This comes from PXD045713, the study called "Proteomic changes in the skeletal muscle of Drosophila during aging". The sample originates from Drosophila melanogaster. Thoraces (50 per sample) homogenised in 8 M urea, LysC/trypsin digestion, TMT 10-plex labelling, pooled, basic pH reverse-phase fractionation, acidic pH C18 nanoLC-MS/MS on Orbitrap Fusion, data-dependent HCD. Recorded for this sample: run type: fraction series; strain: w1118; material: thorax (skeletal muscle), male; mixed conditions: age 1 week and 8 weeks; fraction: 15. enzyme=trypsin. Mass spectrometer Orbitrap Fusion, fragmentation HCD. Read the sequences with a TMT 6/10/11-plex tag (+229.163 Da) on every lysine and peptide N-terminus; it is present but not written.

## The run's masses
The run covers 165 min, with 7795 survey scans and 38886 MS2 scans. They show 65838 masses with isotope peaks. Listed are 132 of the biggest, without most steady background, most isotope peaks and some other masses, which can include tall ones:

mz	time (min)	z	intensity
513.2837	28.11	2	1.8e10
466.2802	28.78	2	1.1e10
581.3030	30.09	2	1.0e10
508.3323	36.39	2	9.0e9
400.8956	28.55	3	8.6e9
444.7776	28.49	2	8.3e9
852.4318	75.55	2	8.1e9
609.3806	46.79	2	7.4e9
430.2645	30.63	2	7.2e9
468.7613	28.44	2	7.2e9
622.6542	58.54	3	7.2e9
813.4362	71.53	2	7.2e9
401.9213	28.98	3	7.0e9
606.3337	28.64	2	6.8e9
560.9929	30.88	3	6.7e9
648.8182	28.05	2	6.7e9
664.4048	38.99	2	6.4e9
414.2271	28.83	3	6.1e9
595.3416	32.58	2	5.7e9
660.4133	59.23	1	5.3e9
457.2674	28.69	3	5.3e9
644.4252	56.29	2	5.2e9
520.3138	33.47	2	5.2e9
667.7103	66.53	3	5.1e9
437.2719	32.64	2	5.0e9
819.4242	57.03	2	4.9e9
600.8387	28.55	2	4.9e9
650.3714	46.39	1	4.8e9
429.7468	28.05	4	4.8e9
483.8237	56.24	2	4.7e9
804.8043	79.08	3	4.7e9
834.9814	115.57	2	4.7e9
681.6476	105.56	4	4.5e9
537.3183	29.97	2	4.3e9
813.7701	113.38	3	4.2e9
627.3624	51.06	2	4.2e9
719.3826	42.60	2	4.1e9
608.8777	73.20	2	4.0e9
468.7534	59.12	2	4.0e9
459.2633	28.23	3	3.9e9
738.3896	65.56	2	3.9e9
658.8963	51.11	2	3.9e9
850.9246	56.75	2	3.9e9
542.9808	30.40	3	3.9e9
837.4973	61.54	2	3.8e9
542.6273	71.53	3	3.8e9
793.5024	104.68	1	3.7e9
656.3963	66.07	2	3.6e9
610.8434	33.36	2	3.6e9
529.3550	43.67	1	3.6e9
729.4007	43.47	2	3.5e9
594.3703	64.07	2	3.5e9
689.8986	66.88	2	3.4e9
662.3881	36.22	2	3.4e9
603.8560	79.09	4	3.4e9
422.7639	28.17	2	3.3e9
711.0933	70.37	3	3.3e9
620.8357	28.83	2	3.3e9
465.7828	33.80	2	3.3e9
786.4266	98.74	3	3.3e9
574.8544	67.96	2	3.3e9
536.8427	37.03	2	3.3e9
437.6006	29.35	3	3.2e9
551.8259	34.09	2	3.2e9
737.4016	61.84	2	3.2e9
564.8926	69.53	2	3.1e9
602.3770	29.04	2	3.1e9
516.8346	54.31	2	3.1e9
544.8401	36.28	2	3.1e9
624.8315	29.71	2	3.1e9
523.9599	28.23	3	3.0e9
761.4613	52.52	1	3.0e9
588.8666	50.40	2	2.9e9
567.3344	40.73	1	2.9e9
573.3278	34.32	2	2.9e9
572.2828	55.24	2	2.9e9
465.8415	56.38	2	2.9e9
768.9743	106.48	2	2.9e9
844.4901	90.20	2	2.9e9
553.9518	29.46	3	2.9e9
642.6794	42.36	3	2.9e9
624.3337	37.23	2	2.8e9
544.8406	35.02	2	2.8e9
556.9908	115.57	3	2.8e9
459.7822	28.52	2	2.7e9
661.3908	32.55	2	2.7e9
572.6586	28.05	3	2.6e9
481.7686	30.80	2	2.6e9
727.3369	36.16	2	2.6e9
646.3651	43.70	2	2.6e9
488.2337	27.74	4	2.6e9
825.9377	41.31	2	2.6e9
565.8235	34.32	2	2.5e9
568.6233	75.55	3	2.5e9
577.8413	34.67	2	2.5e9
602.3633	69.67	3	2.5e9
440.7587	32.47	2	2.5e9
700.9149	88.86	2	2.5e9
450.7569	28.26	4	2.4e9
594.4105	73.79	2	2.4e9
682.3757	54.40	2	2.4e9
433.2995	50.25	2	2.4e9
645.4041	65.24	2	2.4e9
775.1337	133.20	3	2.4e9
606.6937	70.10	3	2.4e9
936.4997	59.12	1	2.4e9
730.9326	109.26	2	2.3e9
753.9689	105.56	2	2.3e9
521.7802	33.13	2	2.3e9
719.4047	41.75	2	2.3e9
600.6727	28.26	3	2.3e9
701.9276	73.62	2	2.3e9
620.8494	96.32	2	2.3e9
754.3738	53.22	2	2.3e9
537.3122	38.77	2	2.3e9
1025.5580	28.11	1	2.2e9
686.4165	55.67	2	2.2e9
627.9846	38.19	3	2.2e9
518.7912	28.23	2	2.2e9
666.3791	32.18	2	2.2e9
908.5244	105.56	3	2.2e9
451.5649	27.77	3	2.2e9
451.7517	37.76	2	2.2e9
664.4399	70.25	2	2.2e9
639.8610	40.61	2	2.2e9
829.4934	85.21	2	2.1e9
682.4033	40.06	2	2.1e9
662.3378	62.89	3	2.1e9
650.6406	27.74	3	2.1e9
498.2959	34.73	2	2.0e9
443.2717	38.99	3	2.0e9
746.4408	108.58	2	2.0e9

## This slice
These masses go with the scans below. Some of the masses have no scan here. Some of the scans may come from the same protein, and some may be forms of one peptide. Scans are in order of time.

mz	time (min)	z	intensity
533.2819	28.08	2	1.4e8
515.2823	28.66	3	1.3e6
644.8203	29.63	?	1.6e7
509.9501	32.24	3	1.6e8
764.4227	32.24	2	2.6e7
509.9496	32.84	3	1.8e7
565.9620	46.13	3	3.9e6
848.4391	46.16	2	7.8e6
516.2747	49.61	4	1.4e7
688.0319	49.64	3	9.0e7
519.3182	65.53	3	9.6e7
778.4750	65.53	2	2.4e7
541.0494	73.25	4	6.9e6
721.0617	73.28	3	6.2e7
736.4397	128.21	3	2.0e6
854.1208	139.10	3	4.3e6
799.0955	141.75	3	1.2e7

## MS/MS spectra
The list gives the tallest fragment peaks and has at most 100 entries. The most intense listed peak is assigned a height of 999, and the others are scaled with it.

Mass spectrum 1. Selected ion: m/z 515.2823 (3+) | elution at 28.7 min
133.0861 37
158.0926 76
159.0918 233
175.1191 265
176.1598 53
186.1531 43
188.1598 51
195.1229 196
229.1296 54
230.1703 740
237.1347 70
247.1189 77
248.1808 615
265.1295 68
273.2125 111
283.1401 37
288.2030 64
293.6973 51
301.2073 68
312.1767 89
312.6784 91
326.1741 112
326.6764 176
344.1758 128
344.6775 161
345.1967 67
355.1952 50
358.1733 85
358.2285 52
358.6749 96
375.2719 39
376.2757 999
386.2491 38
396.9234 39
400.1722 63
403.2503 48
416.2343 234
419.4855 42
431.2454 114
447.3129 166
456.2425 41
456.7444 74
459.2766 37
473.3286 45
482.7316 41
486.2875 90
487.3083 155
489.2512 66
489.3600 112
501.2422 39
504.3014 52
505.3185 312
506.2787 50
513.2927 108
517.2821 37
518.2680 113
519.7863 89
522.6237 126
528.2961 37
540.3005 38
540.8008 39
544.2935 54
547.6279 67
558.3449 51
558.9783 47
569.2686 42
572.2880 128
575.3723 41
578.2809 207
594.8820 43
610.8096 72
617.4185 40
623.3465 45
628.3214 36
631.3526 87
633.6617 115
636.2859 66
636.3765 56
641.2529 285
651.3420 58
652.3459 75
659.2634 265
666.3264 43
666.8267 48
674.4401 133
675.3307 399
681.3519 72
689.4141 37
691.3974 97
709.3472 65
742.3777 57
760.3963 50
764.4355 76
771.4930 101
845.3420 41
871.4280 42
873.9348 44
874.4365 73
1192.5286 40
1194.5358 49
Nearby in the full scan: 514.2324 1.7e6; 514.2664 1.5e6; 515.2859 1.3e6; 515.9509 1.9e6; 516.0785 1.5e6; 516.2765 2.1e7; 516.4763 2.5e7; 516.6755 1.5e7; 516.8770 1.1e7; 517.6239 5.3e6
Suggested sequence: DSGM(ox)HPGQLK (almost certain)
From: Pyrroline-5-carboxylate reductase (P5cr-2, Q9VEJ3)
Ion assignments:
376.2757,y1
489.3600,y2
617.4185,y3
674.4401,y4
771.4930,y5
386.2491,y5++
528.2961,y7++
345.1967,b1
489.2512,b3
636.2859,b4
519.7863,y7-NH3++
572.2880,b4-CH4SO
709.3472,b5-CH4SO
230.1703,intact tag

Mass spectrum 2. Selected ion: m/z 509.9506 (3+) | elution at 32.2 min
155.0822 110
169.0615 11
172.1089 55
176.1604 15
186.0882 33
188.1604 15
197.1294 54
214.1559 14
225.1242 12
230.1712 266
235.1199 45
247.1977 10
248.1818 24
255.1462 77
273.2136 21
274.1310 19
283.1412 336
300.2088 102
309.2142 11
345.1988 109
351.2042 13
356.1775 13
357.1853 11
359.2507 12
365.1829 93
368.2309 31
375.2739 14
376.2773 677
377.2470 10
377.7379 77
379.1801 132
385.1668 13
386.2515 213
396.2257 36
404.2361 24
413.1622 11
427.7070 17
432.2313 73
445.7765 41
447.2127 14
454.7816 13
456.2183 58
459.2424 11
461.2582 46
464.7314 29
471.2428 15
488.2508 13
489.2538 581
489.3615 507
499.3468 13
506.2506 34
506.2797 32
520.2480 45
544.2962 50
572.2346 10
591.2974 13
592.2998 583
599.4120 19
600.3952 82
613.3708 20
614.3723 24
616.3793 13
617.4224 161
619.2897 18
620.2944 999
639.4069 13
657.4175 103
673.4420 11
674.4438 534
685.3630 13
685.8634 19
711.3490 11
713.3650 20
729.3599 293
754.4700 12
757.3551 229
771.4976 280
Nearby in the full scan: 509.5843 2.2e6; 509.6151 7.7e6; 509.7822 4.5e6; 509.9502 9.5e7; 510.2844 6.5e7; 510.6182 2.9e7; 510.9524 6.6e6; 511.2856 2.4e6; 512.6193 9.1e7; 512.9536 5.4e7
Compared with scan 1, the neutral mass is about 16.00 Da lighter. Recurring here: scan 1's b1, b3, y1, y2, y3, y4, y5 and y5++. Shifted by that mass: that scan's b4 to 620.2944.
Suggested sequence: DSGMHPGQLK (almost certain)
From: Pyrroline-5-carboxylate reductase (P5cr-2, Q9VEJ3)
Ion assignments:
376.2773,y1
489.3615,y2
617.4224,y3
309.2142,y3++
674.4438,y4
771.4976,y5
386.2515,y5++
454.7816,y6++
345.1988,b1
432.2313,b2
489.2538,b3
620.2944,b4
757.3551,b5
379.1801,b5++
427.7070,b6++
456.2183,b7++
520.2480,b8++
359.2507,y1-NH3
599.4120,y3-H2O
600.3952,y3-NH3
657.4175,y4-NH3
754.4700,y5-NH3
377.7379,y5-NH3++
471.2428,b3-H2O
447.2127,b7-H2O++
404.2361,a2
461.2582,a3
592.2998,a4
729.3599,a5
155.0822,int. PG
186.0882,int. GQ
235.1199,int. HP
283.1412,int. PGQ
396.2257,int. PGQL
413.1622,int. SGMH
230.1712,intact tag

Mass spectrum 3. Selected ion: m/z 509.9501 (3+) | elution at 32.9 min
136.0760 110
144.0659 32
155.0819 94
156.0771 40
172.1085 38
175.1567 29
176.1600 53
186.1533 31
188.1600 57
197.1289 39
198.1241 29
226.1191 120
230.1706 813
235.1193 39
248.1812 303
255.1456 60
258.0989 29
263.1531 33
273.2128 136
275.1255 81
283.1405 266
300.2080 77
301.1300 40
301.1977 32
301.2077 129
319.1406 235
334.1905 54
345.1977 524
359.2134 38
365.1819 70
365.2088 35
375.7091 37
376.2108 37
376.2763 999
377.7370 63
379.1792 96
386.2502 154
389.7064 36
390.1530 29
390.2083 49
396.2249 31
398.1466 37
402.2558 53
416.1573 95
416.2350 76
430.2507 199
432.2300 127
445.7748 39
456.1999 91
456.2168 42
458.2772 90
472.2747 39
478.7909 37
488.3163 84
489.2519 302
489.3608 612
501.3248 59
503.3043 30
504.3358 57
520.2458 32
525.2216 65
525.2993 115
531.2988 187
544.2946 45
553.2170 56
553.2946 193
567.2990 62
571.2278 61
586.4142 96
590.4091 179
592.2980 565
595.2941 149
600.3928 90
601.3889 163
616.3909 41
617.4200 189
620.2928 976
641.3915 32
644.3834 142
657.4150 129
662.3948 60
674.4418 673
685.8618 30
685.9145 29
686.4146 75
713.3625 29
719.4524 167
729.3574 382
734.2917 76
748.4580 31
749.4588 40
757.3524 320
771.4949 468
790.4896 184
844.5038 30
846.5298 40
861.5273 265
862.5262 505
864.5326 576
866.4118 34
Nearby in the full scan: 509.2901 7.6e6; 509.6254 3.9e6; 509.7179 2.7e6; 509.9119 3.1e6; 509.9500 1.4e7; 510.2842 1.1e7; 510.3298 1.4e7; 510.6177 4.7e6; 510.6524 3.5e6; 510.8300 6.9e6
Same precursor as scan 2. The peaks in common include that scan's b7++, b8++, y1, y2, y3, y4, y5 and y5++.
Suggested sequence: DSGMHPGQLK (almost certain)
From: Pyrroline-5-carboxylate reductase (P5cr-2, Q9VEJ3)
Ion assignments:
376.2763,y1
489.3608,y2
617.4200,y3
674.4418,y4
771.4949,y5
386.2502,y5++
345.1977,b1
432.2300,b2
489.2519,b3
620.2928,b4
757.3524,b5
379.1792,b5++
456.2168,b7++
520.2458,b8++
600.3928,y3-NH3
657.4150,y4-NH3
377.7370,y5-NH3++
592.2980,a4
729.3574,a5
283.1405,int. PGQ
396.2249,int. PGQL
230.1706,intact tag

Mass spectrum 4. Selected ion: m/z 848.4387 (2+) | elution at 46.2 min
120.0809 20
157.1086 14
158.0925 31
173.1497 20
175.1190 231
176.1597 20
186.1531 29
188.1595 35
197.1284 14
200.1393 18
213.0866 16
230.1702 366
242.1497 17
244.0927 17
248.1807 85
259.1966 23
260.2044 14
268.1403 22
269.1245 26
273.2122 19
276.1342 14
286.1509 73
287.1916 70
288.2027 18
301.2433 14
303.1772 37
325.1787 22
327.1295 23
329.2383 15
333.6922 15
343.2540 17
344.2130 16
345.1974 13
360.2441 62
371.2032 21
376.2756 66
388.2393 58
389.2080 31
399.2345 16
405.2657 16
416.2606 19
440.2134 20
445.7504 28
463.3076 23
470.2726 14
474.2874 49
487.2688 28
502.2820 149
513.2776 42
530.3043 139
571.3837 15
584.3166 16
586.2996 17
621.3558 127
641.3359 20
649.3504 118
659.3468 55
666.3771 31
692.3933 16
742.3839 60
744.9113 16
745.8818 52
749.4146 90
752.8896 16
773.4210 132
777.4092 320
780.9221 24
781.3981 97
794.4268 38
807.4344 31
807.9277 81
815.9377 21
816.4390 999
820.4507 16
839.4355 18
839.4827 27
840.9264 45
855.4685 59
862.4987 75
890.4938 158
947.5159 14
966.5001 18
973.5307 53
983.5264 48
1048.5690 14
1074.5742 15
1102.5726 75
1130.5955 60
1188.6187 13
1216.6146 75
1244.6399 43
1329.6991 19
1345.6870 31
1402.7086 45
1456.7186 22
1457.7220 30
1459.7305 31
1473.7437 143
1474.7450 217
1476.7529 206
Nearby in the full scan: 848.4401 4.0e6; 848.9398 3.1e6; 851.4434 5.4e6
Suggested sequence: GTNFQLM(ox)ENIQR (almost certain)
From: GH21596p (Dmel\CG5023, Q9I7J0)
Ion assignments:
175.1190,y1
303.1772,y2
416.2606,y3
530.3043,y4
659.3468,y5
287.1916,b1
388.2393,b2
502.2820,b3
649.3504,b4
777.4092,b5
890.4938,b6
157.1086,y1-H2O
158.0925,y1-NH3
286.1509,y2-NH3
399.2345,y3-NH3
513.2776,y4-NH3
641.3359,y5-H2O
742.3839,y6-CH4SO
855.4685,y7-CH4SO
983.5264,y8-CH4SO
1130.5955,y9-CH4SO
1244.6399,y10-CH4SO
1345.6870,y11-CH4SO
973.5307,b7-CH4SO
1102.5726,b8-CH4SO
1216.6146,b9-CH4SO
1329.6991,b10-CH4SO
259.1966,a1
360.2441,a2
474.2874,a3
621.3558,a4
749.4146,a5
862.4987,a6
816.4390,p-CH4SO++
839.4355,p-H2O++
120.0809,imm(F)
230.1702,intact tag

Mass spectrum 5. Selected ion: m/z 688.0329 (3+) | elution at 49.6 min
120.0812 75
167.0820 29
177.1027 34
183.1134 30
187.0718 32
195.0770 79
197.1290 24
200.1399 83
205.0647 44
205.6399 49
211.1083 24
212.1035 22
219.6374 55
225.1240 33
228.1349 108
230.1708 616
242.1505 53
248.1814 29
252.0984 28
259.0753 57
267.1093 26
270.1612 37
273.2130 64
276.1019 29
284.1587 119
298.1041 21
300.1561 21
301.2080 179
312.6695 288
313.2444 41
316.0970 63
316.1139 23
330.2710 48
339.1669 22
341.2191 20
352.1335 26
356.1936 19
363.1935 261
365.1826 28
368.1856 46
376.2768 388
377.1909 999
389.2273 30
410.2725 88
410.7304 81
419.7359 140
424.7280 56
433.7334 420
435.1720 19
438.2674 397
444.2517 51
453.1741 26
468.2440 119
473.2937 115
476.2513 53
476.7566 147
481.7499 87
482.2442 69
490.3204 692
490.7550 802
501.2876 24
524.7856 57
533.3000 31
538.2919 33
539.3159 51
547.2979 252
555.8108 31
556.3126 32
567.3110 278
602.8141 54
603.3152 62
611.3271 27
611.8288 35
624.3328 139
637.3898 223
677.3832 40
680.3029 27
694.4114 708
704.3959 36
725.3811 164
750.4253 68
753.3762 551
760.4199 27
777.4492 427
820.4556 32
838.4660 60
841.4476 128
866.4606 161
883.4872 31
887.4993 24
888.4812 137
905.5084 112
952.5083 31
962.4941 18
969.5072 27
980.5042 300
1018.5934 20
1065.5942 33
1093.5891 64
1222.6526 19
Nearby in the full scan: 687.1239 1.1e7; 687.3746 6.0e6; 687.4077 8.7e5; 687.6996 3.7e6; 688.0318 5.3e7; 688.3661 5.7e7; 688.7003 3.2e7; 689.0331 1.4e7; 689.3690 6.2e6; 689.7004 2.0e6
Suggested sequence: AHEGELNLQM(ox)GFNK (almost certain)
From: GH21596p (Dmel\CG5023, Q9I7J0)
Ion assignments:
376.2768,y1
490.3204,y2
637.3898,y3
694.4114,y4
841.4476,y5
969.5072,y6
301.2080,b1
438.2674,b2
219.6374,b2++
567.3110,b3
284.1587,b3++
624.3328,b4
312.6695,b4++
753.3762,b5
377.1909,b5++
866.4606,b6
433.7334,b6++
980.5042,b7
490.7550,b7++
1093.5891,b8
547.2979,b8++
611.3271,b9++
473.2937,y2-NH3
677.3832,y4-NH3
777.4492,y5-CH4SO
905.5084,y6-CH4SO
1018.5934,y7-CH4SO
368.1856,b5-H2O++
424.7280,b6-H2O++
962.4941,b7-H2O
481.7499,b7-H2O++
482.2442,b7-NH3++
538.2919,b8-H2O++
602.8141,b9-NH3++
273.2130,a1
410.2725,a2
539.3159,a3
725.3811,a5
838.4660,a6
952.5083,a7
1065.5942,a8
187.0718,int. EG
200.1399,int. LN-CO
205.0647,int. M(ox)G
228.1349,int. LN
242.1505,int. LQ
267.1093,int. HE
276.1019,int. QM(ox)
298.1041,int. EGE-H2O
300.1561,int. GEL
316.1139,int. EGE
341.2191,int. LNL
352.1335,int. M(ox)GF
356.1936,int. NLQ
453.1741,int. HEGE
120.0812,imm(F)
230.1708,intact tag
603.3152,b9-NH3++ iso1
611.8288,b9++ iso1

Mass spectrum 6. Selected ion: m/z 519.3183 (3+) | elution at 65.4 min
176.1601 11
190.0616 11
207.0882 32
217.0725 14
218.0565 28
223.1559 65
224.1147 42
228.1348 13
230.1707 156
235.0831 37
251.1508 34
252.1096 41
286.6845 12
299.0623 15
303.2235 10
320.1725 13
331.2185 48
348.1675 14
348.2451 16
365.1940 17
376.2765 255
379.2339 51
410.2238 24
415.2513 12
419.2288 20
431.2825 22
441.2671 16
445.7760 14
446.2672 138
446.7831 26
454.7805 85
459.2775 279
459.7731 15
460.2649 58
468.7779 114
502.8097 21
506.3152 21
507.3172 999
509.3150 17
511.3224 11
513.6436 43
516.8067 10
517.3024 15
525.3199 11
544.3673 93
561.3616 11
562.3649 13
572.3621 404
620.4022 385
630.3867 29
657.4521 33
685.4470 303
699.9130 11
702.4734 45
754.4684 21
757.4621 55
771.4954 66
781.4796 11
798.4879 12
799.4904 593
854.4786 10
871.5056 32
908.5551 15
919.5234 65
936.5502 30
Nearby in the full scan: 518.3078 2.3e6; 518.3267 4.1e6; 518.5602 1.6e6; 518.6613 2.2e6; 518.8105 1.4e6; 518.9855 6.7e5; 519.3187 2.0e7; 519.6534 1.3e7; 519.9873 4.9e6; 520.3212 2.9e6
Suggested sequence: TQLLNHIMK (almost certain)
From: SD19278p (Tim23, Q8MRW1)
Ion assignments:
376.2765,y1
507.3172,y2
620.4022,y3
757.4621,y4
379.2339,y4++
871.5056,y5
331.2185,b1
459.2775,b2
572.3621,b3
685.4470,b4
799.4904,b5
936.5502,b6
468.7779,b6++
525.3199,b7++
854.4786,y5-NH3
441.2671,b2-H2O
781.4796,b5-H2O
919.5234,b6-NH3
459.7731,b6-H2O++
460.2649,b6-NH3++
516.8067,b7-NH3++
303.2235,a1
431.2825,a2
544.3673,a3
657.4521,a4
771.4954,a5
908.5551,a6
513.6436,p-NH3+++
223.1559,int. HI-CO
224.1147,int. NH-CO
228.1348,int. LN
251.1508,int. HI
252.1096,int. NH
365.1940,int. LNH
230.1707,intact tag

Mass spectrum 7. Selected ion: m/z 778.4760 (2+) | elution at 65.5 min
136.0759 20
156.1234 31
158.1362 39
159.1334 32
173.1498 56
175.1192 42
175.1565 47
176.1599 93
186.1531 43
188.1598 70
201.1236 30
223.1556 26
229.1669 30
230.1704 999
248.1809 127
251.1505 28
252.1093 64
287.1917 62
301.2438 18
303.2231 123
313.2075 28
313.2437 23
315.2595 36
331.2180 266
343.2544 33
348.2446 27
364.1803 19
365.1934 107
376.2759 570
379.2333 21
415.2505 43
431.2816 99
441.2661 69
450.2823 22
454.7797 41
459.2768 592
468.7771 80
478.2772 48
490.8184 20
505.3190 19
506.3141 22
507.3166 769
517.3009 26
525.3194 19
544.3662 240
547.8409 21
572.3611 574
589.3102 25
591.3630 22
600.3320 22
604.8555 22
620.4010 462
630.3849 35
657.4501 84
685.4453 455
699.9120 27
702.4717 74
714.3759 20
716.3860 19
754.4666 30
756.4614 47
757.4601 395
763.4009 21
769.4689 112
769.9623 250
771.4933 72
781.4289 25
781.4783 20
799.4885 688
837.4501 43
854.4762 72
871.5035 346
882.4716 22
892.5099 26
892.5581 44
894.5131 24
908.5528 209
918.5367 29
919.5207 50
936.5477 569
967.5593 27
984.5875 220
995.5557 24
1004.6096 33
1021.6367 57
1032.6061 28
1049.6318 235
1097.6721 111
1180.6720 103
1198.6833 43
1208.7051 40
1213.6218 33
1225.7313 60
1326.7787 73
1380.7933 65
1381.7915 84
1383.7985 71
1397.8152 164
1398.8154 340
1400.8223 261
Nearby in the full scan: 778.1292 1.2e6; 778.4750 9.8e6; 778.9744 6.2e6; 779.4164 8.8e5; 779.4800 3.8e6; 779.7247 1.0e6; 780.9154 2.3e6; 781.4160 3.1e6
Same neutral mass as scan 6, in a different charge state and at about the same time. The peaks in common include scan 6's b6++, b7++, y1, y2, y3, y4, y4++ and y5.
Suggested sequence: TQLLNHIMK (almost certain)
From: SD19278p (Tim23, Q8MRW1)
Ion assignments:
376.2759,y1
507.3166,y2
620.4010,y3
757.4601,y4
379.2333,y4++
871.5035,y5
984.5875,y6
1097.6721,y7
1225.7313,y8
331.2180,b1
459.2768,b2
572.3611,b3
685.4453,b4
799.4885,b5
936.5477,b6
468.7771,b6++
1049.6318,b7
525.3194,b7++
1180.6720,b8
854.4762,y5-NH3
967.5593,y6-NH3
1208.7051,y8-NH3
604.8555,y8-NH3++
441.2661,b2-H2O
781.4783,b5-H2O
918.5367,b6-H2O
919.5207,b6-NH3
1032.6061,b7-NH3
303.2231,a1
431.2816,a2
544.3662,a3
657.4501,a4
771.4933,a5
908.5528,a6
1021.6367,a7
769.4689,p-H2O++
769.9623,p-NH3++
223.1556,int. HI-CO
251.1505,int. HI
252.1093,int. NH
365.1934,int. LNH
478.2772,int. LLNH
230.1704,intact tag

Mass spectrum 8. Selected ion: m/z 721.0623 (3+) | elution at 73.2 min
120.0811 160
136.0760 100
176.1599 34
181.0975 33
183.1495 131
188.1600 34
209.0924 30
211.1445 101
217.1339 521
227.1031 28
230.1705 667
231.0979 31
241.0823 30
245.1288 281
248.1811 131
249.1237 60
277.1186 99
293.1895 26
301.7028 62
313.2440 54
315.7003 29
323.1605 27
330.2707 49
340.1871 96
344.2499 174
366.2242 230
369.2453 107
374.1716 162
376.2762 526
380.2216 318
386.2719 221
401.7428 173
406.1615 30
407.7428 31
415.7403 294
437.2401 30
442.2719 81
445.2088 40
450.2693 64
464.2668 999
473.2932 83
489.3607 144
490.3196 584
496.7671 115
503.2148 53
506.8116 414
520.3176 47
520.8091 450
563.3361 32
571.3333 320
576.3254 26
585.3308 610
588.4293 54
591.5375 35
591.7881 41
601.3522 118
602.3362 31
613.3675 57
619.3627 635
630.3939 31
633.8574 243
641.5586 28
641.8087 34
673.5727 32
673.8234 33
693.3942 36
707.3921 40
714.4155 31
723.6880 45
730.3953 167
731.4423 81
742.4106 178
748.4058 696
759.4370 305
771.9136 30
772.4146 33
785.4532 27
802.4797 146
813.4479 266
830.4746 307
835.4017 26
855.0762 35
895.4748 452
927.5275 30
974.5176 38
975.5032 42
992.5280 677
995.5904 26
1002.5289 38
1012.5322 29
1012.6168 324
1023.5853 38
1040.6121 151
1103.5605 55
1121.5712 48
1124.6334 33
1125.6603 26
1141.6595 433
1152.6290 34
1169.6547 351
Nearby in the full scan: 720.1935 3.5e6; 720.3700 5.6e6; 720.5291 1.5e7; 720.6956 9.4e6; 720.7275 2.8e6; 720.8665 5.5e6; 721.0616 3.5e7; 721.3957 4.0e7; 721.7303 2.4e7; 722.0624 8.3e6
Suggested sequence: RPFEAPLEPFEENK (almost certain)
From: GH09754p (Dmel\CG9312, Q9VFR4)
Ion assignments:
376.2762,y1
490.3196,y2
619.3627,y3
748.4058,y4
895.4748,y5
992.5280,y6
496.7671,y6++
1121.5712,y7
386.2719,b1
630.3939,b3
315.7003,b3++
759.4370,b4
380.2216,b4++
830.4746,b5
415.7403,b5++
927.5275,b6
464.2668,b6++
1040.6121,b7
520.8091,b7++
1169.6547,b8
585.3308,b8++
633.8574,b9++
707.3921,b10++
771.9136,b11++
473.2932,y2-NH3
601.3522,y3-H2O
602.3362,y3-NH3
730.3953,y4-H2O
974.5176,y6-H2O
975.5032,y6-NH3
1103.5605,y7-H2O
613.3675,b3-NH3
742.4106,b4-NH3
813.4479,b5-NH3
1023.5853,b7-NH3
1152.6290,b8-NH3
576.3254,b8-H2O++
731.4423,a4
802.4797,a5
1012.6168,a7
1141.6595,a8
183.1495,int. PL-CO
209.0924,int. EP-H2O
211.1445,int. PL
217.1339,int. PF-CO
227.1031,int. EP
245.1288,int. PF
249.1237,int. FE-CO
277.1186,int. FE
340.1871,int. PLE
374.1716,int. PFE
406.1615,int. FEE
437.2401,int. PLEP
445.2088,int. PFEA
503.2148,int. EPFE
120.0811,imm(F)
230.1705,intact tag
772.4146,b11++ iso1

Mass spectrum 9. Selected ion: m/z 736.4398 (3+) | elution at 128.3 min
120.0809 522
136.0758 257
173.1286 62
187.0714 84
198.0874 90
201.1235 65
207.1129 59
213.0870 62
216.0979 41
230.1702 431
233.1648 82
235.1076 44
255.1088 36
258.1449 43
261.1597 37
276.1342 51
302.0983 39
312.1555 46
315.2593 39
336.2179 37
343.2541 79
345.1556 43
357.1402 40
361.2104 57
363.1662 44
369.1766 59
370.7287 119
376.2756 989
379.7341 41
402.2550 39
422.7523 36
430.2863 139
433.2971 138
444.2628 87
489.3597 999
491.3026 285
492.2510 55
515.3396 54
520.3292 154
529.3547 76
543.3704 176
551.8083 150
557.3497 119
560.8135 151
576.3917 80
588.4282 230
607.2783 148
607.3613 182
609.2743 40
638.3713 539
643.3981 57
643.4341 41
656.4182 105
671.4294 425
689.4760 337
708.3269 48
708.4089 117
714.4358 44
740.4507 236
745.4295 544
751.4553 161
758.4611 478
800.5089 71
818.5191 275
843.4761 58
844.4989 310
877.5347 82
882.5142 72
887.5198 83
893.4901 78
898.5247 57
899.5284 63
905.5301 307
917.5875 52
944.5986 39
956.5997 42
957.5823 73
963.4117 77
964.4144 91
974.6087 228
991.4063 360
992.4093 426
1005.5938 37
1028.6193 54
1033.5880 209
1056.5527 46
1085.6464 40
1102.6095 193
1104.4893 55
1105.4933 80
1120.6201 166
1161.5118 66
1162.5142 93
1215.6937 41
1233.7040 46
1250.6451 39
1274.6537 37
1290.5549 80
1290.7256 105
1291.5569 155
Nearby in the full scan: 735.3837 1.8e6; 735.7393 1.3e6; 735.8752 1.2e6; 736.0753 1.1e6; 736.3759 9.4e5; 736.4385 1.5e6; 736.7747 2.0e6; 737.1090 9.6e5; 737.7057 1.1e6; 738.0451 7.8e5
Suggested sequence: LSLQSFQSLGVETVIK (almost certain)
From: Pyrroline-5-carboxylate reductase (P5cr-2, Q9VEJ3)
Ion assignments:
376.2756,y1
489.3597,y2
588.4282,y3
689.4760,y4
818.5191,y5
917.5875,y6
974.6087,y7
343.2541,b1
430.2863,b2
543.3704,b3
671.4294,b4
758.4611,b5
905.5301,b6
1033.5880,b7
1120.6201,b8
1233.7040,b9
1290.7256,b10
800.5089,y5-H2O
956.5997,y7-H2O
957.5823,y7-NH3
740.4507,b5-H2O
887.5198,b6-H2O
1102.6095,b8-H2O
1215.6937,b9-H2O
315.2593,a1
643.4341,a4
877.5347,a6
1005.5938,a7
173.1286,int. SL-CO
198.0874,int. QS-H2O
201.1235,int. SL
207.1129,int. SF-CO
216.0979,int. QS
235.1076,int. SF
258.1449,int. SLG
276.1342,int. FQ
345.1556,int. QSF-H2O
363.1662,int. QSF
120.0809,imm(F)
230.1702,intact tag
Probable co-eluting peptide: TAIQAEIDSAAELIDFIR (3+, m/z 735.74): b2 402.2550, b3 515.3396, b4 643.3981, b5 714.4358, b6 843.4761

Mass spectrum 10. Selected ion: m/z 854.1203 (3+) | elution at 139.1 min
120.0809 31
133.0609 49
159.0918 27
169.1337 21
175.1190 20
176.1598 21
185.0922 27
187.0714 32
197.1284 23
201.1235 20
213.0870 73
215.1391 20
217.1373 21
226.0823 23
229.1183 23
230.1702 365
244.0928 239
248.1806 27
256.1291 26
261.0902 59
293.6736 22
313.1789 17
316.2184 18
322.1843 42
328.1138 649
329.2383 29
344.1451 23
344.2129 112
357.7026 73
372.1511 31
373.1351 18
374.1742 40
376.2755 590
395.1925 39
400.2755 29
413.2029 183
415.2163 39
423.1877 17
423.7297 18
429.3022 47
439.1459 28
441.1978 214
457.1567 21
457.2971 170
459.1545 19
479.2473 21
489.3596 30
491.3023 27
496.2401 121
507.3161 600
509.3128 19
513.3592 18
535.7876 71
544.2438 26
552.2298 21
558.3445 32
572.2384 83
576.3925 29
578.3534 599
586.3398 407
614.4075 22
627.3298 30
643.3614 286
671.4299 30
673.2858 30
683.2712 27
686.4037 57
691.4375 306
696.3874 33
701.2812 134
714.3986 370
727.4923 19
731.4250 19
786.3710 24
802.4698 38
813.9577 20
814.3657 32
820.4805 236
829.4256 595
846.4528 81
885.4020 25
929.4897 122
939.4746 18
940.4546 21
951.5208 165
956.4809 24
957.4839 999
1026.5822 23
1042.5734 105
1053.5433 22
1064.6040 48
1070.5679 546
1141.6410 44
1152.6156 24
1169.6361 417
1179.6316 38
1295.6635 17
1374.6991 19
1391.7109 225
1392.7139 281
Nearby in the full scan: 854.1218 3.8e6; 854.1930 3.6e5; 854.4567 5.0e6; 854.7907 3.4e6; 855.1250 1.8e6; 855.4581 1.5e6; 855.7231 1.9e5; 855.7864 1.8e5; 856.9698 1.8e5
Suggested sequence: NLEGADQLVPDDLMELAMK (almost certain)
From: ATP-dependent RNA helicase DDX42 (DmRH27, Q9VTC1)
Ion assignments:
376.2755,y1
507.3161,y2
578.3534,y3
691.4375,y4
820.4805,y5
951.5208,y6
1064.6040,y7
1179.6316,y8
1391.7109,y10
344.2129,b1
457.2971,b2
586.3398,b3
643.3614,b4
714.3986,b5
829.4256,b6
957.4839,b7
1070.5679,b8
1169.6361,b9
802.4698,y5-H2O
696.3874,b5-H2O
939.4746,b7-H2O
940.4546,b7-NH3
1053.5433,b8-NH3
1152.6156,b9-NH3
316.2184,a1
429.3022,a2
558.3445,a3
686.4037,a5
929.4897,a7
1042.5734,a8
1141.6410,a9
169.1337,int. VP-CO
185.0922,int. PD-CO
187.0714,int. EG
197.1284,int. VP
201.1235,int. DL-CO
213.0870,int. PD
229.1183,int. DL
244.0928,int. DQ
261.0902,int. ME
328.1138,int. PDD
344.1451,int. DDL
372.1511,int. GADQ
373.1351,int. EGAD
374.1742,int. LME
441.1978,int. PDDL
572.2384,int. PDDLM
701.2812,int. PDDLME
230.1702,intact tag
1392.7139,y10 iso1

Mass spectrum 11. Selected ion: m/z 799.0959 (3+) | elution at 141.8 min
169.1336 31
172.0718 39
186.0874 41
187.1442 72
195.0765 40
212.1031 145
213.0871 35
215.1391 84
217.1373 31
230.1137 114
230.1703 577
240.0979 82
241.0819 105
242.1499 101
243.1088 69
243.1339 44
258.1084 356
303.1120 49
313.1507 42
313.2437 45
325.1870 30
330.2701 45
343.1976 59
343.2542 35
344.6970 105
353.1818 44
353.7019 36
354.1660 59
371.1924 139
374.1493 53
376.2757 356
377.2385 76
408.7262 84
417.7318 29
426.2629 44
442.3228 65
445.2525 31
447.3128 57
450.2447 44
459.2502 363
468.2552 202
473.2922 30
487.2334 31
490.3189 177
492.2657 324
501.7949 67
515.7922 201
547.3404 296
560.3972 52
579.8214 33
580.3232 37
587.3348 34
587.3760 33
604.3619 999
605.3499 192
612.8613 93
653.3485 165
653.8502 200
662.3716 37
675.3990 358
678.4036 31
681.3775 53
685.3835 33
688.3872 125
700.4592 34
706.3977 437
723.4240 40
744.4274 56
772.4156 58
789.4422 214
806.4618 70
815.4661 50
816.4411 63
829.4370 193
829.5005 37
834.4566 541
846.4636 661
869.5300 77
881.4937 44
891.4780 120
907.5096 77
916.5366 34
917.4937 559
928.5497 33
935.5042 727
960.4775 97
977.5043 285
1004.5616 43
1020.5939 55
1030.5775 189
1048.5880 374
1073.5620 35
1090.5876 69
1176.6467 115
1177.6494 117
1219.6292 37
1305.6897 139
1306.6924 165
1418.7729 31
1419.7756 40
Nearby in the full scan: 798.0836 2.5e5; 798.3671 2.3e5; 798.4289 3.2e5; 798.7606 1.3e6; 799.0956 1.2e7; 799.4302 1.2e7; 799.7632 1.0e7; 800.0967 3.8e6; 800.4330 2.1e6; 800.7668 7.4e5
Suggested sequence: FDLTQTIQELMGNAGGNK (almost certain)
From: Branchpoint-bridging protein (SF1, Q9VEJ1)
Ion assignments:
376.2757,y1
490.3189,y2
547.3404,y3
604.3619,y4
675.3990,y5
789.4422,y6
846.4636,y7
977.5043,y8
1090.5876,y9
1219.6292,y10
377.2385,b1
492.2657,b2
605.3499,b3
706.3977,b4
834.4566,b5
935.5042,b6
1048.5880,b7
1176.6467,b8
1305.6897,b9
1418.7729,b10
473.2922,y2-NH3
772.4156,y6-NH3
829.4370,y7-NH3
960.4775,y8-NH3
1073.5620,y9-NH3
587.3348,b3-H2O
688.3872,b4-H2O
816.4411,b5-H2O
917.4937,b6-H2O
1030.5775,b7-H2O
678.4036,a4
806.4618,a5
907.5096,a6
1020.5939,a7
172.0718,int. GN
186.0874,int. NA
187.1442,int. LT-CO
212.1031,int. TQ-H2O
215.1391,int. LT
230.1137,int. TQ
240.0979,int. QE-H2O
242.1499,int. IQ
243.1088,int. GNA
243.1339,int. EL
258.1084,int. QE
303.1120,int. MGN
325.1870,int. LTQ-H2O
343.1976,int. LTQ
353.1818,int. IQE-H2O
371.1924,int. IQE
374.1493,int. MGNA
230.1703,intact tag
1177.6494,b8 iso1
1306.6924,b9 iso1
1419.7756,b10 iso1

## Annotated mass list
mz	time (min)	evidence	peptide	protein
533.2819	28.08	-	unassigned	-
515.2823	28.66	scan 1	DSGM(ox)HPGQLK	P5cr-2
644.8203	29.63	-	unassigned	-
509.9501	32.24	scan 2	DSGMHPGQLK	P5cr-2
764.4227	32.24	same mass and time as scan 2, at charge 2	DSGMHPGQLK	P5cr-2
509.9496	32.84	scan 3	DSGMHPGQLK	P5cr-2
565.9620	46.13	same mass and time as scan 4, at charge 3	GTNFQLM(ox)ENIQR	GH21596p (Q9I7J0)
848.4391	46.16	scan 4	GTNFQLM(ox)ENIQR	GH21596p (Q9I7J0)
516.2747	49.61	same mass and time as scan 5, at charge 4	AHEGELNLQM(ox)GFNK	GH21596p (Q9I7J0)
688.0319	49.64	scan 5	AHEGELNLQM(ox)GFNK	GH21596p (Q9I7J0)
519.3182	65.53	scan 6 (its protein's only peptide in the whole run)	TQLLNHIMK	Tim23 (rests on one peptide)
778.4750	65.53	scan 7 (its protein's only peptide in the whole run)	TQLLNHIMK	Tim23 (rests on one peptide)
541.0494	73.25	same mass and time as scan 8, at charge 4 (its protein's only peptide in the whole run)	RPFEAPLEPFEENK	GH09754p (Q9VFR4) (rests on one peptide)
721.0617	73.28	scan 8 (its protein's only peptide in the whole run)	RPFEAPLEPFEENK	GH09754p (Q9VFR4) (rests on one peptide)
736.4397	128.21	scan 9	LSLQSFQSLGVETVIK	P5cr-2
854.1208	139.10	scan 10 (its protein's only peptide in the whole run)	NLEGADQLVPDDLMELAMK	DmRH27 (rests on one peptide)
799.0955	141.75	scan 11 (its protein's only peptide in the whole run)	FDLTQTIQELMGNAGGNK	SF1 (rests on one peptide)

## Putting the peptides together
- Scans 1, 2, 3 and 9: 2 peptides of Pyrroline-5-carboxylate reductase (P5cr-2, Q9VEJ3). These scans cover residues 44-59 and 219-228 of its 273 residues.
- Scans 4 and 5: 2 peptides of GH21596p (Dmel\CG5023, Q9I7J0). These scans cover residues 58-69 and 140-153 of its 169 residues.